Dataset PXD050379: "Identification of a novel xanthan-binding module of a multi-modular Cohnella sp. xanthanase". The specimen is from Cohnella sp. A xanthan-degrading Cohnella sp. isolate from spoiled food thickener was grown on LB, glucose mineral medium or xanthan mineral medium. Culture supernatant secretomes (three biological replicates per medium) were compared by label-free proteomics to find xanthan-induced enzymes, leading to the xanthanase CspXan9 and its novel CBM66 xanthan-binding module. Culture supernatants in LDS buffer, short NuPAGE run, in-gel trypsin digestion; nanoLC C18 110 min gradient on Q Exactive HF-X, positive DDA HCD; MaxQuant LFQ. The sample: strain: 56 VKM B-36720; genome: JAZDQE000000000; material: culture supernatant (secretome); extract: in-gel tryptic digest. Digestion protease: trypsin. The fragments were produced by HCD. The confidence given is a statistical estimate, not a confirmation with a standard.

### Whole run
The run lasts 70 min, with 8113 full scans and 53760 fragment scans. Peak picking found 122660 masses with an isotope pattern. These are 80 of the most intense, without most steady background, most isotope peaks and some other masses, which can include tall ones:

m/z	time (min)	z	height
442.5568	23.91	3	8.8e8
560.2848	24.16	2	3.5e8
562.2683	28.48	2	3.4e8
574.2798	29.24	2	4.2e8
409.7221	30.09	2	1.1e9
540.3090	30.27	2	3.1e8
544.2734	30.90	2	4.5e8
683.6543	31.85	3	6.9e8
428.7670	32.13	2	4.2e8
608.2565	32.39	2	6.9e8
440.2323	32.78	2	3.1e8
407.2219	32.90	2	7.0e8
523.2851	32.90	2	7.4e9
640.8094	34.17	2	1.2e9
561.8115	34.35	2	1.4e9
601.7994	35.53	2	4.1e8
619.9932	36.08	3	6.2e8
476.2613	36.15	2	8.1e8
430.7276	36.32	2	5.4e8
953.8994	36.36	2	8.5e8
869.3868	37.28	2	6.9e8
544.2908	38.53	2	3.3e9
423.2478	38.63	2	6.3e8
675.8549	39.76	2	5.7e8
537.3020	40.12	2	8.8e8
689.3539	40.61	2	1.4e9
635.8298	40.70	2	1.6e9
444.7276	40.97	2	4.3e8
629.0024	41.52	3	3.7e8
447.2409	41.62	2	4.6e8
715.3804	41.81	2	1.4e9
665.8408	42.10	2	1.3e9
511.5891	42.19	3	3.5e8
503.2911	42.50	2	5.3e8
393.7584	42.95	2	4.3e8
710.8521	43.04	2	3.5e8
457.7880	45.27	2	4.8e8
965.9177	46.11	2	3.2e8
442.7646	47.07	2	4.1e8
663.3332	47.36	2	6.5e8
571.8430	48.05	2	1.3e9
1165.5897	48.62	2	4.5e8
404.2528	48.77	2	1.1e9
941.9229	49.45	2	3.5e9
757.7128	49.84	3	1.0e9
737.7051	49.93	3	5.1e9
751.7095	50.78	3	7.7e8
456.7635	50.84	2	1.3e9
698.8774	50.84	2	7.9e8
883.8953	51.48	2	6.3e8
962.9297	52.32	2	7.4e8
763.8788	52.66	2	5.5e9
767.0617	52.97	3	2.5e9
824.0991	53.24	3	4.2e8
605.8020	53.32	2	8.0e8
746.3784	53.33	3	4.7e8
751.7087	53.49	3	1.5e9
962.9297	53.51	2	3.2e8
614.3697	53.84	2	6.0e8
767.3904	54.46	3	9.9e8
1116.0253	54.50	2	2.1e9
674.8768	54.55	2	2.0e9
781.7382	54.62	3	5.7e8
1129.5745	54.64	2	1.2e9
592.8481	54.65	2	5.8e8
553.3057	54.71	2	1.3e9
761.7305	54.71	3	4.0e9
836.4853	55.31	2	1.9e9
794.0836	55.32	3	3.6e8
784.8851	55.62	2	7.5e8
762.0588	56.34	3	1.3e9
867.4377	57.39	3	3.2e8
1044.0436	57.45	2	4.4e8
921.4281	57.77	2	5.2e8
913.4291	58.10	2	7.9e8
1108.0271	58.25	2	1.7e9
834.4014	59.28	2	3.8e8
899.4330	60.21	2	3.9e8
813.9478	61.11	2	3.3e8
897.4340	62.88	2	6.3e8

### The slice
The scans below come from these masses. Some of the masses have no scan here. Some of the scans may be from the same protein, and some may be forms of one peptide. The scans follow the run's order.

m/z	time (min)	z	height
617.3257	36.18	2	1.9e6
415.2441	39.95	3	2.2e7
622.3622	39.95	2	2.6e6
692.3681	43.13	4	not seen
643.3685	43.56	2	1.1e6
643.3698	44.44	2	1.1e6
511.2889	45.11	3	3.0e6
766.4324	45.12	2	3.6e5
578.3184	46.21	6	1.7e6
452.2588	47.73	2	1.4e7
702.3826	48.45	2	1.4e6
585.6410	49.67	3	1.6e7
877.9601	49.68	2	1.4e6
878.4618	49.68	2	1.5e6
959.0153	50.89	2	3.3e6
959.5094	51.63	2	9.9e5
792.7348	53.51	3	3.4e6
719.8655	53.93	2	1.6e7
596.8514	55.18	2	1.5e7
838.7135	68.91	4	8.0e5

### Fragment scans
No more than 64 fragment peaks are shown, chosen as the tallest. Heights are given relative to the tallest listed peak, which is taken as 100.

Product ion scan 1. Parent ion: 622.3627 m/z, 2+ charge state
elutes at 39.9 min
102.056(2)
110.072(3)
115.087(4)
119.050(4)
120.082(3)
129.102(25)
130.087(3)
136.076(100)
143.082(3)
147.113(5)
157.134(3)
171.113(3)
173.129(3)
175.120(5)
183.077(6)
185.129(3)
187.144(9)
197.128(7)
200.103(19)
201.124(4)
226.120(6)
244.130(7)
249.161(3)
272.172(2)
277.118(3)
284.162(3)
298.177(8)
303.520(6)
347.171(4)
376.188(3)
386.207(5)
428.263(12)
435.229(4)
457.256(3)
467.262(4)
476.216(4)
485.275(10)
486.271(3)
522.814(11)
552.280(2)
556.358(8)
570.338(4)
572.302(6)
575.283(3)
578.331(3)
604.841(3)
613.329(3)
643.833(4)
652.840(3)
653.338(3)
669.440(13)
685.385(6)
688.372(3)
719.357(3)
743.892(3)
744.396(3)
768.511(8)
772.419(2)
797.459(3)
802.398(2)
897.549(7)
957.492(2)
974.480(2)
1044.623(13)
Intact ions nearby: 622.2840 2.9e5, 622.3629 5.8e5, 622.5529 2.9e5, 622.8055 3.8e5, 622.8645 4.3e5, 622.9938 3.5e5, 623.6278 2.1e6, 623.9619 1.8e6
Assignments: y1 +R (175.120) | y4 +PGV (428.263) | y5 +K (556.358) | y6 +I (669.440) | y7 +V (768.511) | y8 +E (897.549) | y9 +F (1044.623) | y9²⁺ (522.814) | b2 +AQ (200.103) | b3 +F (347.171) | b4 +E (476.216) | b5 +V (575.283) | b6 +I (688.372) | b8²⁺ +KP (457.256) | y10-NH3²⁺ (578.331) | b2-NH3 (183.077) | int(FEV) (376.188) | E immonium (102.056) | F immonium (120.082)
Ranking: {"AQFEVIKPGVR": "99%"}

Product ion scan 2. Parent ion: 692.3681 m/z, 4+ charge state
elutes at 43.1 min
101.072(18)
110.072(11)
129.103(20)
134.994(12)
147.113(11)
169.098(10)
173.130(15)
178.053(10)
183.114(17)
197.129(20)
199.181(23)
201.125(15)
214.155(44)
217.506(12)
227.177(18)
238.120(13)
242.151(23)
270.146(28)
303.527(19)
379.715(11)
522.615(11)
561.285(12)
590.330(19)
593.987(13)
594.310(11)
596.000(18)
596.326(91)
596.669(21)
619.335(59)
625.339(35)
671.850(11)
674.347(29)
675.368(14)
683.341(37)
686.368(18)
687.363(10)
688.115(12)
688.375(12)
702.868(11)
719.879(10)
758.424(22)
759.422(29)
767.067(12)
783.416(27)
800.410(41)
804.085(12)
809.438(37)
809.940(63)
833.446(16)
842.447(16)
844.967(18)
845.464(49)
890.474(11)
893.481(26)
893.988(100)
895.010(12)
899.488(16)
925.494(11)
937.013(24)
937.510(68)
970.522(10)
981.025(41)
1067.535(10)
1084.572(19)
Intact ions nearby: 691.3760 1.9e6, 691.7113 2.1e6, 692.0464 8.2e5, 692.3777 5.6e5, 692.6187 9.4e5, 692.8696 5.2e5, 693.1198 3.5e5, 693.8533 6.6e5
Assignments: none
Ranking: unidentified

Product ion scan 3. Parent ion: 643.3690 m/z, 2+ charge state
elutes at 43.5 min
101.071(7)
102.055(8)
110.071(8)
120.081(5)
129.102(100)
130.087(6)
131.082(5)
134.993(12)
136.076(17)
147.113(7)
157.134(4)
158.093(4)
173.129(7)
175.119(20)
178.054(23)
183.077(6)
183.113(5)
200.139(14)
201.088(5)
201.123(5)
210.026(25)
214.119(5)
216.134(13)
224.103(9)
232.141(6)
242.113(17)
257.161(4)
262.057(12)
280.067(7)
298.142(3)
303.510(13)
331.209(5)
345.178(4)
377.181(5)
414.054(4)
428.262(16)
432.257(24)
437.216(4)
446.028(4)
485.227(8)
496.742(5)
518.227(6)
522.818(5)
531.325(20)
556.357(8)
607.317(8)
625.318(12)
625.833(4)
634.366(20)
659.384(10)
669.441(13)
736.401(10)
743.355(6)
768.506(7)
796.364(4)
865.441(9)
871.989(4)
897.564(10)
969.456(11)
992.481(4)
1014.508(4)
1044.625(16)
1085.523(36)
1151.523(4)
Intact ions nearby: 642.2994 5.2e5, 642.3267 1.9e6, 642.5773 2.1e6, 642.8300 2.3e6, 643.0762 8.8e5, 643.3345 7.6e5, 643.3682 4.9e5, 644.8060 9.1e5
Against scan 1, the neutral mass is about 42.01 Da heavier. The peaks in common include that scan's y1, y4, y5, y6, y7, y8, y9 and y9²⁺. Moved by the same mass: scan 1's b2 to 242.113, b4 to 518.227.
Assignments: y1 +R (175.119) | y3 +GV (331.209) | y4 +P (428.262) | y5 +K (556.357) | y6 +I (669.441) | y7 +V (768.506) | y8 +E (897.564) | y9 +F (1044.625) | y9²⁺ (522.818) | b2 +[Acetyl]-AQ (242.113) | b4 +FE (518.227) | y1-NH3 (158.093) | y2-NH3 (257.161) | b2-H2O (224.103) | a2 (214.119) | precursor-H2O²⁺ (634.366) | Q immonium (101.071) | E immonium (102.055) | F immonium (120.081)
Ranking: {"[Acetyl]-AQFEVIKPGVR": "80%"}

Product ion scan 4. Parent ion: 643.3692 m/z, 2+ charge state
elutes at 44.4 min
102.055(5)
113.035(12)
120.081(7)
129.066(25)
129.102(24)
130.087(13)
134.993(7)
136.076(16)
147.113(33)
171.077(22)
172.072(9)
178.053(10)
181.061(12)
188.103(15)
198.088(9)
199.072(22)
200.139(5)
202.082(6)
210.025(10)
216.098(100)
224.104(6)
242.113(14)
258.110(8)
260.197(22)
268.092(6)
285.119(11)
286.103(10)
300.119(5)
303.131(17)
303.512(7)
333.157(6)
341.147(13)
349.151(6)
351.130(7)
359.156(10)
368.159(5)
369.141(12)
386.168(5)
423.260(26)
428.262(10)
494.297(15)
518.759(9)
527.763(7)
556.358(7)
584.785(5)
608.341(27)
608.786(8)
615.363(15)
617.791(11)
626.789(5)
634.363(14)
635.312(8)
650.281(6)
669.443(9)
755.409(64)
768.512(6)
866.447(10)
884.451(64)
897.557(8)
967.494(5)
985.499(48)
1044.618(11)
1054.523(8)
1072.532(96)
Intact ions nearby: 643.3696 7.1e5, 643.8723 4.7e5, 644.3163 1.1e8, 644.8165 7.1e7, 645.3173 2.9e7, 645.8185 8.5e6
Assignments: y4 (428.262) | y5 +K (556.358) | y6 +I (669.443) | y7 +V (768.512) | y8 +E (897.557) | y9 +F (1044.618) | b2 +[Acetyl]-AQ (242.113) | b2-H2O (224.104) | precursor-H2O²⁺ (634.363) | E immonium (102.055) | F immonium (120.081)
Ranking: {"[Acetyl]-AQFEVIKPGVR": "30%"}

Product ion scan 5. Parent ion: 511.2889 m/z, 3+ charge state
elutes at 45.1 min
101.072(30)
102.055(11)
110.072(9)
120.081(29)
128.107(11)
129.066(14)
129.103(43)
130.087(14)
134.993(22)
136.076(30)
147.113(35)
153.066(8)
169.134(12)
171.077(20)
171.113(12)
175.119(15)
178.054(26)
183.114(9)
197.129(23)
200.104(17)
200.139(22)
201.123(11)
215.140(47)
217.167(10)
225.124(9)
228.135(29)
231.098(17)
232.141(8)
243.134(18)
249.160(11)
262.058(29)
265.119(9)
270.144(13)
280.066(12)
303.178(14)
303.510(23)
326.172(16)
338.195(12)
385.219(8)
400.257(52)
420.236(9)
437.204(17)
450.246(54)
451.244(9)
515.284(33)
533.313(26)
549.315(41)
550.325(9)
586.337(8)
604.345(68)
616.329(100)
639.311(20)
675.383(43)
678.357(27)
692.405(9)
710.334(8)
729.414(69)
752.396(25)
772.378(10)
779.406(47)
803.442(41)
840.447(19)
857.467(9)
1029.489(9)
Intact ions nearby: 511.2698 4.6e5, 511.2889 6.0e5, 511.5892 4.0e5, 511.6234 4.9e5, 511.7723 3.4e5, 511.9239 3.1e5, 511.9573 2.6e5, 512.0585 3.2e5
Assignments: y1 +K (147.113) | y4 +GPV (400.257) | y5 +D (515.284) | y6 +T (616.329) | y7 +I (729.414) | y8 +Q (857.467) | b5 (533.313) | b6 +A (604.345) | b7 +A (675.383) | b7²⁺ (338.195) | b8 +Q (803.442) | y1-H2O (129.103) | y1-NH3 (130.087) | y8-NH3 (840.447) | y8-H2O²⁺ (420.236) | b6-H2O (586.337) | int(PV-CO) (169.134) | int(LG) (171.113) | int(PV) (197.129) | int(AQ) (200.104) | int(IT) (215.140) | Q immonium (101.072) | F immonium (120.081)
Ranking: {"KLGSFAAQITDGPVK": "99%"}

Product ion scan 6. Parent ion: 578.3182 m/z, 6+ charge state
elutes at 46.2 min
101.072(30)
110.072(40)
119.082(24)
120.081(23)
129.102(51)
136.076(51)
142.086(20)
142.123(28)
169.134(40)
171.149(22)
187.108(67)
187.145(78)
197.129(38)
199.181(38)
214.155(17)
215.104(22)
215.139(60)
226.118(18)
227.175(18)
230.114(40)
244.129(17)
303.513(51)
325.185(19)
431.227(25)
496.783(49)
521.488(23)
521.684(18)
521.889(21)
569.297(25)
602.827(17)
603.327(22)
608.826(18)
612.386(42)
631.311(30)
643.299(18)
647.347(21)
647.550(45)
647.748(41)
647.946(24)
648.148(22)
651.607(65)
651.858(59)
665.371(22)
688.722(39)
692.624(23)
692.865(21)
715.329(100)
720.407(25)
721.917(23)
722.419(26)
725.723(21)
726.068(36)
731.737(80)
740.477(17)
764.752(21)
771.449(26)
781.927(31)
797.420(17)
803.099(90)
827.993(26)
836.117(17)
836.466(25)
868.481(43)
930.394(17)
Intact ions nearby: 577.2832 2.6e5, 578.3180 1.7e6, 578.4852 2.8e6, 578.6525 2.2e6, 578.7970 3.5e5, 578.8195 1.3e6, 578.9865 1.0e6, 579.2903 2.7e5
Assignments: y6 (612.386) | y7 +K (740.477) | y9²⁺ +HD (496.783) | y11²⁺ +SH (608.826) | y12²⁺ +I (665.371) | y13²⁺ +L (721.917) | y14²⁺ +V (771.449) | y15²⁺ +L (827.993) | y19³⁺ (688.722) | y20³⁺ +E (731.737) | y21³⁺ +V (764.752) | y22³⁺ +D (803.099) | y23³⁺ +V (836.117) | y24³⁺ +P (868.481) | b2 +IT (215.139) | b2-H2O (197.129) | b3-H2O (325.185) | b12-NH3²⁺ (692.865) | a2 (187.145) | Q immonium (101.072) | H immonium (110.072) | Y immonium (136.076) | y13²⁺ M+1 (722.419)
Ranking: {"ITQIDKYPVDVESQGHLVLISHHDKPGIIGR": "99%"}

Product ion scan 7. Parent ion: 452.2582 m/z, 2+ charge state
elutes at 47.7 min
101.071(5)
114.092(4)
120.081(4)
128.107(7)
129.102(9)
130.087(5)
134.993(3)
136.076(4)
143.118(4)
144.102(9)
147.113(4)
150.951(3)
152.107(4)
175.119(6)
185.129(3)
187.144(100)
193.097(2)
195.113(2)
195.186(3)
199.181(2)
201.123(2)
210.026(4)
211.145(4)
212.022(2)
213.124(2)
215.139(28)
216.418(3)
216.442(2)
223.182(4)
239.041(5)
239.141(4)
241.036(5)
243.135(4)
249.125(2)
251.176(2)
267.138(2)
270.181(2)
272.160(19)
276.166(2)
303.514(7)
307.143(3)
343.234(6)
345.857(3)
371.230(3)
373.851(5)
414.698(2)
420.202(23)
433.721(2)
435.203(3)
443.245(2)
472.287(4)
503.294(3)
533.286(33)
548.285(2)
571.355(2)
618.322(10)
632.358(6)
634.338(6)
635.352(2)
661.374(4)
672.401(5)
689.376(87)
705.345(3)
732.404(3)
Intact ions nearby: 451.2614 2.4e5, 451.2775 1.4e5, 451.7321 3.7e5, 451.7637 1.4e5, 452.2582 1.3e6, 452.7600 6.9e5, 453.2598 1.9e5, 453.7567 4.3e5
Assignments: y1 +R (175.119) | y4 +GMG (420.202) | y5 +L (533.286) | y6 +V (632.358) | y7 +G (689.376) | b2 +TL (215.139) | b3 +G (272.160) | b4 +V (371.230) | a2 (187.144) | a4 (343.234) | int(LGV) (270.181)
Ranking: {"TLGVLGMGR": "98%"}

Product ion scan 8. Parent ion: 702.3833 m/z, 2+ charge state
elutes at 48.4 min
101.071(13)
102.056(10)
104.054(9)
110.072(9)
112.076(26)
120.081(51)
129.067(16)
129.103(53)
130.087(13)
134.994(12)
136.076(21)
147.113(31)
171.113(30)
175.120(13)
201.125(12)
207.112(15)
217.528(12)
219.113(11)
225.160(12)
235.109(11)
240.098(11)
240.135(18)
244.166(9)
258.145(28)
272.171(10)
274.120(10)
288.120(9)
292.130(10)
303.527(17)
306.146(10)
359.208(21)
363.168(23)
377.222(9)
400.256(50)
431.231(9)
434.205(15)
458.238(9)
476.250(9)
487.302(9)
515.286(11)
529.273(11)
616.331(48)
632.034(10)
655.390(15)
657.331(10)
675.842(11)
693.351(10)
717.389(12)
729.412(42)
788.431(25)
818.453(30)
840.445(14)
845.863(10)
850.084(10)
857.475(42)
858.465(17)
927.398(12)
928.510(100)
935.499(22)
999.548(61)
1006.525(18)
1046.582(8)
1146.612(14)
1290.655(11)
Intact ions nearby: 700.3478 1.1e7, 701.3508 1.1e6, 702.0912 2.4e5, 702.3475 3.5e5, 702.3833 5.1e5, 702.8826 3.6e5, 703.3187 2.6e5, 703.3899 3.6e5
Relative to scan 5, this peptide measures about 128.09 Da lighter. The peaks in common include that scan's y1, y4, y5, y6, y7 and y8. Moved by the same mass: scan 5's b6 to 476.250 (b5 here).
Assignments: y1 +K (147.113) | y4 +GPV (400.256) | y5 +D (515.286) | y6 +T (616.331) | y7 +I (729.412) | y8 +Q (857.475) | y9 +A (928.510) | y10 +A (999.548) | y11 +F (1146.612) | b2 +LG (171.113) | b3 +S (258.145) | b5 +FA (476.250) | b8 +AQI (788.431) | y1-H2O (129.103) | y1-NH3 (130.087) | y8-NH3 (840.445) | b3-H2O (240.135) | b5-H2O (458.238) | b6-H2O (529.273) | b7-H2O (657.331) | int(SF-CO) (207.112) | int(FA) (219.113) | int(SF) (235.109) | int(GSF-H2O) (274.120) | int(GSF) (292.130) | int(SFA) (306.146) | int(GSFA) (363.168) | Q immonium (101.071) | F immonium (120.081)
Ranking: {"LGSFAAQITDGPVK": "99%"}

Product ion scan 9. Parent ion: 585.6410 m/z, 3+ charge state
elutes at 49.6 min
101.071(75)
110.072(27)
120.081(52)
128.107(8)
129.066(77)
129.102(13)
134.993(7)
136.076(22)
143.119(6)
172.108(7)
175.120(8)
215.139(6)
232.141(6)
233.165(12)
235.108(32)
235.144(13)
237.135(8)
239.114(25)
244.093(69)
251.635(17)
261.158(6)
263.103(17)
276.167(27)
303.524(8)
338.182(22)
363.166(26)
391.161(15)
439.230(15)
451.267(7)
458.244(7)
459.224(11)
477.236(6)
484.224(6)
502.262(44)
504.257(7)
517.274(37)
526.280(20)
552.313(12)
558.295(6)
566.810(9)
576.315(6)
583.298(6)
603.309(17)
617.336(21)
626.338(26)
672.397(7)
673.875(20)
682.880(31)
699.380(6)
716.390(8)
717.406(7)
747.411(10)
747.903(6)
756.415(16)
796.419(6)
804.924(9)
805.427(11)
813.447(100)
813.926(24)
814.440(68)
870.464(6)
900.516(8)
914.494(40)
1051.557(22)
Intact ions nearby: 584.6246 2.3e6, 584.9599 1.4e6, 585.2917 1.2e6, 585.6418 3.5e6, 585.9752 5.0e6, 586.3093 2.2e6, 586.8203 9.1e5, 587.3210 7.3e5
Assignments: y1 +R (175.120) | y2 +T (276.167) | y4 +PE (502.262) | y4²⁺ (251.635) | y5 +T (603.309) | y6 +L (716.390) | y7 +P (813.447) | y8 +T (914.494) | y9 +H (1051.557) | y9²⁺ (526.280) | y11²⁺ +TV (626.338) | y12²⁺ +I (682.880) | y13²⁺ +F (756.415) | y14²⁺ +D (813.926) | b2 +GA (129.066) | b3 +D (244.093) | b4 +F (391.161) | y7-NH3 (796.419) | y9-H2O²⁺ (517.274) | y10-H2O²⁺ (566.810) | y11-H2O²⁺ (617.336) | y12-H2O²⁺ (673.875) | y13-H2O²⁺ (747.411) | y13-NH3²⁺ (747.903) | y14-H2O²⁺ (804.924) | a2 (101.071) | a4 (363.166) | int(IT) (215.139) | int(FI-CO) (233.165) | int(DF-CO) (235.108) | int(VH) (237.135) | int(HT) (239.114) | int(FI) (261.158) | int(DF) (263.103) | int(TVH) (338.182) | int(TVHT) (439.230) | int(ITVH) (451.267) | int(DFIT) (477.236) | H immonium (110.072) | F immonium (120.081) | y14-H2O²⁺ M+1 (805.427)
Ranking: {"GADFITVHTPLTPETR": "99%"}

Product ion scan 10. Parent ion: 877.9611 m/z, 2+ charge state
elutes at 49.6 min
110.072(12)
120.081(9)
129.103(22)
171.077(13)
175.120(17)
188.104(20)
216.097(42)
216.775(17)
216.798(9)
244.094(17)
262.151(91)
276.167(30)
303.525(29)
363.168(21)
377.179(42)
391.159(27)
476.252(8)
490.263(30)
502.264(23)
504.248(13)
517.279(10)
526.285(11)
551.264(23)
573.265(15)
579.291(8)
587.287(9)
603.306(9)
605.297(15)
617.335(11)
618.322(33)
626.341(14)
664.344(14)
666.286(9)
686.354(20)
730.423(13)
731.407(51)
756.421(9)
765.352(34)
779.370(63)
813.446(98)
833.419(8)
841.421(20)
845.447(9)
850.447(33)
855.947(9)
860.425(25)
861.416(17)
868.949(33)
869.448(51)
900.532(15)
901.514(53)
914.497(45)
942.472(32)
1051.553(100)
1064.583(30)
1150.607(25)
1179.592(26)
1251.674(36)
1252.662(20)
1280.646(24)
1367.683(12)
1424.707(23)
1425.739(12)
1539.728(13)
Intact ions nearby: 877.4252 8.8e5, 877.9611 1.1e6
The same neutral mass as scan 9, at another charge and at about the same time. Recurring here: that scan's y4, y5, y7, y8, y9, y9²⁺, y11²⁺ and y13²⁺.
Assignments: y1 +R (175.120) | y2 +T (276.167) | y4 +PE (502.264) | y5 +T (603.306) | y7 +PL (813.446) | y8 +T (914.497) | y9 +H (1051.553) | y9²⁺ (526.285) | y10 +V (1150.607) | y11 +T (1251.674) | y11²⁺ (626.341) | y13²⁺ +FI (756.421) | b3 +GAD (244.094) | b4 +F (391.159) | b5 +I (504.248) | b6 +T (605.297) | b8 +VH (841.421) | b9 +T (942.472) | y9-H2O²⁺ (517.279) | y11-H2O²⁺ (617.335) | b6-H2O (587.287) | b7-H2O (686.354) | b12-H2O²⁺ (618.322) | a3 (216.097) | a4 (363.168) | a5 (476.252) | precursor-H2O²⁺ (868.949) | precursor-NH3²⁺ (869.448) | H immonium (110.072) | F immonium (120.081)
Ranking: {"GADFITVHTPLTPETR": "99%"}

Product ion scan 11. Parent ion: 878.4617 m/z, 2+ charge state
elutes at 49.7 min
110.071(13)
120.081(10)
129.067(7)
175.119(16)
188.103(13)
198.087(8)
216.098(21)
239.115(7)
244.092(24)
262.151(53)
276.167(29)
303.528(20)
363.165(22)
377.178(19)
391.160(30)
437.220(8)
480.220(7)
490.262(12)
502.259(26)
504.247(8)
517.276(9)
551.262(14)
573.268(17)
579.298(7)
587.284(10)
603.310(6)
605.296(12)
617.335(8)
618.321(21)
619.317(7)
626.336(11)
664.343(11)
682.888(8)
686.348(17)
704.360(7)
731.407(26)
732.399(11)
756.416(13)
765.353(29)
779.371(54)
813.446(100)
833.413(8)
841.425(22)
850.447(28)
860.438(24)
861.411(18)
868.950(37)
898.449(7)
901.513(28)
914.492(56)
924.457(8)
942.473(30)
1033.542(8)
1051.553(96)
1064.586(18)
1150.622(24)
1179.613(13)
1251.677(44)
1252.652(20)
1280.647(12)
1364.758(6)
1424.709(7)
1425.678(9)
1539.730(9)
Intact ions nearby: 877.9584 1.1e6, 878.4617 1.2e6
Assignments: y1 +R (175.119) | y2 +T (276.167) | y4 +PE (502.259) | y5 +T (603.310) | y7 +PL (813.446) | y8 +T (914.492) | y9 +H (1051.553) | y10 +V (1150.622) | y11 +T (1251.677) | y11²⁺ (626.336) | y12 +I (1364.758) | y12²⁺ (682.888) | y13²⁺ +F (756.416) | b2 +GA (129.067) | b3 +D (244.092) | b4 +F (391.160) | b5 +I (504.247) | b6 +T (605.296) | b7 +V (704.360) | b8 +H (841.425) | b9 +T (942.473) | y9-H2O (1033.542) | y9-H2O²⁺ (517.276) | y11-H2O²⁺ (617.335) | b6-H2O (587.284) | b7-H2O (686.348) | b9-H2O (924.457) | b12-H2O²⁺ (618.321) | a3 (216.098) | a4 (363.165) | precursor-H2O²⁺ (868.950) | int(HT) (239.115) | H immonium (110.071) | F immonium (120.081)
Ranking: {"GADFITVHTPLTPETR with an M+1 precursor": "99%"}

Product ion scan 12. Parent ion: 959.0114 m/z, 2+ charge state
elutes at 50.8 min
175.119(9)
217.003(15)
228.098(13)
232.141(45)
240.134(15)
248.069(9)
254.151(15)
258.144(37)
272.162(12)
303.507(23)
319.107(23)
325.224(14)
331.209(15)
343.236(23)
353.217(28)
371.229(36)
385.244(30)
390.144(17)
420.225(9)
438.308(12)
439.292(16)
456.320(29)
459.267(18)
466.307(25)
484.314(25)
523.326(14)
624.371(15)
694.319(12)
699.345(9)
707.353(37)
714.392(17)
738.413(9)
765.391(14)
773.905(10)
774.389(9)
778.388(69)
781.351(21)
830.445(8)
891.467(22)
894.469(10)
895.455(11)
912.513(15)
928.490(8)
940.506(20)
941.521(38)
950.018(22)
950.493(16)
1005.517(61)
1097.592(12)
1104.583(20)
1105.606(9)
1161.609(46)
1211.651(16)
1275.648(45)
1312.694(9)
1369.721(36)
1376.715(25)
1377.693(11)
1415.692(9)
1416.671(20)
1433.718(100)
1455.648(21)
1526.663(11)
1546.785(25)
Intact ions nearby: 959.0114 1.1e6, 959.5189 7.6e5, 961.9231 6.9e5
Assignments: y1 +R (175.119) | y2 +G (232.141) | y3 +V (331.209) | y4 +Q (459.267) | y6 +TM[Oxidation] (707.353) | y7 +A (778.388) | y8 +I (891.467) | y9 +N (1005.517) | y10 +V (1104.583) | y11 +G (1161.609) | y12 +N (1275.648) | y14 +GT (1433.718) | y15²⁺ +L (773.905) | y16²⁺ +L (830.445) | b3 +VGT (258.144) | b4 +L (371.229) | b5 +L (484.314) | b10 (912.513) | y7-CH4SO (714.392) | y9-CH4SO (941.521) | y12-CH4SO (1211.651) | y13-CH4SO (1312.694) | y14-CH4SO (1369.721) | y14-H2O (1415.692) | y15-NH3²⁺ (765.391) | b3-H2O (240.134) | b4-H2O (353.217) | b5-H2O (466.307) | b6-H2O (523.326) | b7-H2O (624.371) | b8-H2O (738.413) | a4 (343.236) | a5 (456.320) | precursor-H2O²⁺ (950.018) | precursor-NH3²⁺ (950.493) | int(GTL-H2O) (254.151) | int(GTL) (272.162) | int(GTLL) (385.244)
Ranking: {"VGTLLGTNGVNIATM[Oxidation]QVGR": "90%"}

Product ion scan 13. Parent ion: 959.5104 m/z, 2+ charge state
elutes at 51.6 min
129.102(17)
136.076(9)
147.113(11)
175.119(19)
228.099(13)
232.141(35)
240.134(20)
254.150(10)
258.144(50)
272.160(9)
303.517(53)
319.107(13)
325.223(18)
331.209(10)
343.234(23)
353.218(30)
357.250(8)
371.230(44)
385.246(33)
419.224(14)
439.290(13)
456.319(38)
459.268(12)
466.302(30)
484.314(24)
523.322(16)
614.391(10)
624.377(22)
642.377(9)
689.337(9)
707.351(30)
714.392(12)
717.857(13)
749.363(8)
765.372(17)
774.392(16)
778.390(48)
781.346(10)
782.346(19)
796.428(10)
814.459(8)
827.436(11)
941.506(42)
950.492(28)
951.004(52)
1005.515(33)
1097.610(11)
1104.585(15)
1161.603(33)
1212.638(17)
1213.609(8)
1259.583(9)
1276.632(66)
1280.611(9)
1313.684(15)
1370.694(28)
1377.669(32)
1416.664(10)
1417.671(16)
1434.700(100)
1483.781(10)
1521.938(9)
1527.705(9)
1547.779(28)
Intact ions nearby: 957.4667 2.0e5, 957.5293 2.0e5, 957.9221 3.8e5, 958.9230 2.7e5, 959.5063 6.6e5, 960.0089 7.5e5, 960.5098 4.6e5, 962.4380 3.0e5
Compared with scan 12, the neutral mass is about 1.00 Da heavier. The peaks in common include scan 12's y2, y3, y4, y6, y7, y9, y10 and y11. Shifted by that mass, divided by the ion's charge: scan 12's y12 to 1276.632, y14 to 1434.700, y15²⁺ to 774.392.
Assignments: y1 +R (175.119) | y2 +G (232.141) | y3 +V (331.209) | y4 +Q (459.268) | y6 +TM[Oxidation] (707.351) | y7 +A (778.390) | y9 +NI (1005.515) | y10 +V (1104.585) | y11 +G (1161.603) | y12 +N[Deamidated] (1276.632) | y13 +T (1377.669) | y13²⁺ (689.337) | y14 +G (1434.700) | y14²⁺ (717.857) | y15 +L (1547.779) | y15²⁺ (774.392) | b3 +VGT (258.144) | b4 +L (371.230) | b5 +L (484.314) | b7 +GT (642.377) | y7-CH4SO (714.392) | y11-CH4SO (1097.610) | y12-CH4SO (1212.638) | y13-CH4SO (1313.684) | y14-NH3 (1417.671) | y15-CH4SO (1483.781) | b3-H2O (240.134) | b4-H2O (353.218) | b5-H2O (466.302) | b6-H2O (523.322) | b7-H2O (624.377) | b9-H2O (796.428) | a2 (129.102) | a4 (343.234) | a5 (456.319) | a7 (614.391) | precursor-NH3²⁺ (951.004) | int(GTL-H2O) (254.150) | int(GTL) (272.160) | int(GTLL) (385.246)
Ranking: {"VGTLLGTN[Deamidated]GVNIATM[Oxidation]QVGR": "99%"}

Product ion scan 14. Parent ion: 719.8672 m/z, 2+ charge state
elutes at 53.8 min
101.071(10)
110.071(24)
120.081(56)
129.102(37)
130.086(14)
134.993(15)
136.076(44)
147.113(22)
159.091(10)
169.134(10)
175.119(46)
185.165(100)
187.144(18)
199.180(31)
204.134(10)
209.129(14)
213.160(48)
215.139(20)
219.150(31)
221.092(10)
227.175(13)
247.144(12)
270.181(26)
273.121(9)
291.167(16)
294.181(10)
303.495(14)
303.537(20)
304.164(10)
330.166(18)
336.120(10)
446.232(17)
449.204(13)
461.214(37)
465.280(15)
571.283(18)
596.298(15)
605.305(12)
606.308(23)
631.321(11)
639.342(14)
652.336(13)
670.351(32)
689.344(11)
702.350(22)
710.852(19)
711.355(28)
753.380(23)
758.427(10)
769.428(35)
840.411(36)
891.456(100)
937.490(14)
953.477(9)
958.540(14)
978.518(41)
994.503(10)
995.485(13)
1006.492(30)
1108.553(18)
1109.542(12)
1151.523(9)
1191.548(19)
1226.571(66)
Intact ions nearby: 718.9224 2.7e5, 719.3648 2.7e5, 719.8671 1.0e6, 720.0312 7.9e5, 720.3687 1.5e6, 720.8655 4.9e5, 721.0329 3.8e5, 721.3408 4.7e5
Assignments: y1 +R (175.119) | y2 +E (304.164) | y7 (891.456) | y7²⁺ (446.232) | y8 +D (1006.492) | y10 +GY (1226.571) | b2 +VL (213.160) | b3 +G (270.181) | a2 (185.165) | precursor-H2O²⁺ (710.852) | precursor-NH3²⁺ (711.355) | int(LT-CO) (187.144) | int(LT) (215.139) | int(GY) (221.092) | int(GYD) (336.120) | int(LGYD) (449.204) | F immonium (120.081) | Y immonium (136.076)
Ranking: {"VLGYDPFLTEER": "99%"}

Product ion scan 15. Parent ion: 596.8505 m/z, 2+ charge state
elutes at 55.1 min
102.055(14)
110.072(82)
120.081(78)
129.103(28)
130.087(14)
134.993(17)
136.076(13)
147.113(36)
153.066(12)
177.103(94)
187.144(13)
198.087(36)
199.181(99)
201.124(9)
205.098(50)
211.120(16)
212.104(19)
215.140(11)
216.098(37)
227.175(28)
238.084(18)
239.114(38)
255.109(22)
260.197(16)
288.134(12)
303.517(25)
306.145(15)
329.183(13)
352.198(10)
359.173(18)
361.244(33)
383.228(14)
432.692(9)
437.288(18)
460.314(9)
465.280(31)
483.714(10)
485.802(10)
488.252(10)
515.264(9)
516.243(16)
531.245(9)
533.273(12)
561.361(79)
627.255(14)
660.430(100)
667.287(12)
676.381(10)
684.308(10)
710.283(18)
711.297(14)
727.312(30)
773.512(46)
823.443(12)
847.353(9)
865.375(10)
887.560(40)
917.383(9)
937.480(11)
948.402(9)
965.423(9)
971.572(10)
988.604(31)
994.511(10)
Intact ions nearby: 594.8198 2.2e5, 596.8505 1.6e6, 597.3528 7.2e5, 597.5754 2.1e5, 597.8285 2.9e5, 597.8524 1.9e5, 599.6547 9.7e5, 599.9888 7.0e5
Assignments: y1 +K (147.113) | y2 +L (260.197) | y3 +T (361.244) | y4 +V (460.314) | y5 +T (561.361) | y6 +V (660.430) | y7 +L (773.512) | y8 +N (887.560) | y9 +T (988.604) | b2 +GF (205.098) | b3 +T (306.145) | b5 +NL (533.273) | y1-H2O (129.103) | y1-NH3 (130.087) | y9-NH3 (971.572) | y9-H2O²⁺ (485.802) | b3-H2O (288.134) | b5-H2O (515.264) | b5-NH3 (516.243) | a2 (177.103) | int(TL-CO) (187.144) | int(TN-H2O) (198.087) | int(VT) (201.124) | int(TL) (215.140) | int(TN) (216.098) | int(TNL) (329.183) | F immonium (120.081)
Ranking: {"GFTNLVTVTLK": "99%"}

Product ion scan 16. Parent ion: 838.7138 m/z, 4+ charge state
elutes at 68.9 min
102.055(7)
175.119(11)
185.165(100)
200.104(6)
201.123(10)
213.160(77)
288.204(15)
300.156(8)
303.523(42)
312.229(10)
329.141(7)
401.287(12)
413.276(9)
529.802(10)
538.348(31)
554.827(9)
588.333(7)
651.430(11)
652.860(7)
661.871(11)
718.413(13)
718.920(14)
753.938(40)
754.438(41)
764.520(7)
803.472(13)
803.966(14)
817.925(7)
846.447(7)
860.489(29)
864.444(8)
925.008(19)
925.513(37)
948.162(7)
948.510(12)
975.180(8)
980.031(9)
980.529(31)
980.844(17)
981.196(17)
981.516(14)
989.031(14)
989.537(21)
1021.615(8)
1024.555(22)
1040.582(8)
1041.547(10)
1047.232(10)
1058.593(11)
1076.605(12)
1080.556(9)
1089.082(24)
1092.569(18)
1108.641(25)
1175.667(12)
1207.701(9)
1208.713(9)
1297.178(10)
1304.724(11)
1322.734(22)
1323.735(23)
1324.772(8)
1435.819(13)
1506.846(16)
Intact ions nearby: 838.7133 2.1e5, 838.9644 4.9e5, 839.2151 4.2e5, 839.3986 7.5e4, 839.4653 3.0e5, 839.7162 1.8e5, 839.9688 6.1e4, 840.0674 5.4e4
Assignments: y1 +R (175.119) | y2 +L (288.204) | y3 +I (401.287) | y4 +H (538.348) | y5 +L (651.430) | y6 +L (764.520) | y8 +EQ (1021.615) | y9 +S (1108.641) | y9²⁺ (554.827) | y10 +V (1207.701) | y11 +D (1322.734) | y11²⁺ (661.871) | y12 +I (1435.819) | y12²⁺ (718.413) | y13 +A (1506.846) | y13²⁺ (753.938) | y14²⁺ +V (803.472) | y15²⁺ +N (860.489) | y16²⁺ +E (925.008) | y17²⁺ +Q (989.031) | y18²⁺ +A (1024.555) | y19²⁺ +E (1089.082) | y26³⁺ (948.162) | y27³⁺ +P (980.529) | y29³⁺ +VT (1047.232) | b2 +VI (213.160) | b3 +V (312.229) | b4 +T (413.276) | b11 (1076.605) | b12 +V (1175.667) | b12²⁺ (588.333) | b13 +E (1304.724) | b13²⁺ (652.860) | y17-H2O²⁺ (980.031) | y19-NH3²⁺ (1080.556) | b11-H2O (1058.593) | b11-H2O²⁺ (529.802) | a2 (185.165) | int(AQ) (200.104) | int(VT) (201.123) | int(VEA) (300.156) | E immonium (102.055) | y12²⁺ M+1 (718.920) | y13²⁺ M+1 (754.438) | y14²⁺ M+1 (803.966) | y16²⁺ M+1 (925.513) | y17²⁺ M+1 (989.537) | y10 M+1 (1208.713) | y11 M+1 (1323.735)
Ranking: {"VIVTPHLGASTVEAQENVAIDVSEQLLHILR": "99%"}

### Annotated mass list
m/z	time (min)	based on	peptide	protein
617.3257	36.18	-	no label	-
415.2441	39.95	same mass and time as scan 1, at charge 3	AQFEVIKPGVR	serA
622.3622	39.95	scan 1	AQFEVIKPGVR	serA
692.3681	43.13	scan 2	no label	-
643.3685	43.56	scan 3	[Acetyl]-AQFEVIKPGVR (uncertain)	serA, if the peptide is right
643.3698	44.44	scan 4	[Acetyl]-AQFEVIKPGVR (only a guess)	serA, if the peptide is right
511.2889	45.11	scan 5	KLGSFAAQITDGPVK	serA
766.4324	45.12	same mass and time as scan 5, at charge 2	KLGSFAAQITDGPVK	serA
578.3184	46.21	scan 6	ITQIDKYPVDVESQGHLVLISHHDKPGIIGR	serA
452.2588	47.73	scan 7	TLGVLGMGR	serA
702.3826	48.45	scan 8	LGSFAAQITDGPVK	serA
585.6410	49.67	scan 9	GADFITVHTPLTPETR	serA
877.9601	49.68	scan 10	GADFITVHTPLTPETR	serA
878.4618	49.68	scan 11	GADFITVHTPLTPETR with an M+1 precursor	serA
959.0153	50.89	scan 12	VGTLLGTNGVNIATM[Oxidation]QVGR	serA
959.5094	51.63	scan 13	VGTLLGTN[Deamidated]GVNIATM[Oxidation]QVGR	serA
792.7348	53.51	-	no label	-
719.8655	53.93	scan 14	VLGYDPFLTEER	serA
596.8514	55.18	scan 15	GFTNLVTVTLK	serA
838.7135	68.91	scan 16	VIVTPHLGASTVEAQENVAIDVSEQLLHILR	serA

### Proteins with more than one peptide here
- Scans 1, 5, 6, 7, 8, 9, 10, 11, 12, 13, 14, 15 and 16: 10 peptides of D-3-phosphoglycerate dehydrogenase (serA, A0ABT6TF53, Cohnella hashimotonis). These scans cover residues 143-151, 167-178, 195-210, 216-226, 275-305, 335-349, 411-421 and 441-490 of its 530 residues. Scans 3 and 4 may belong here too.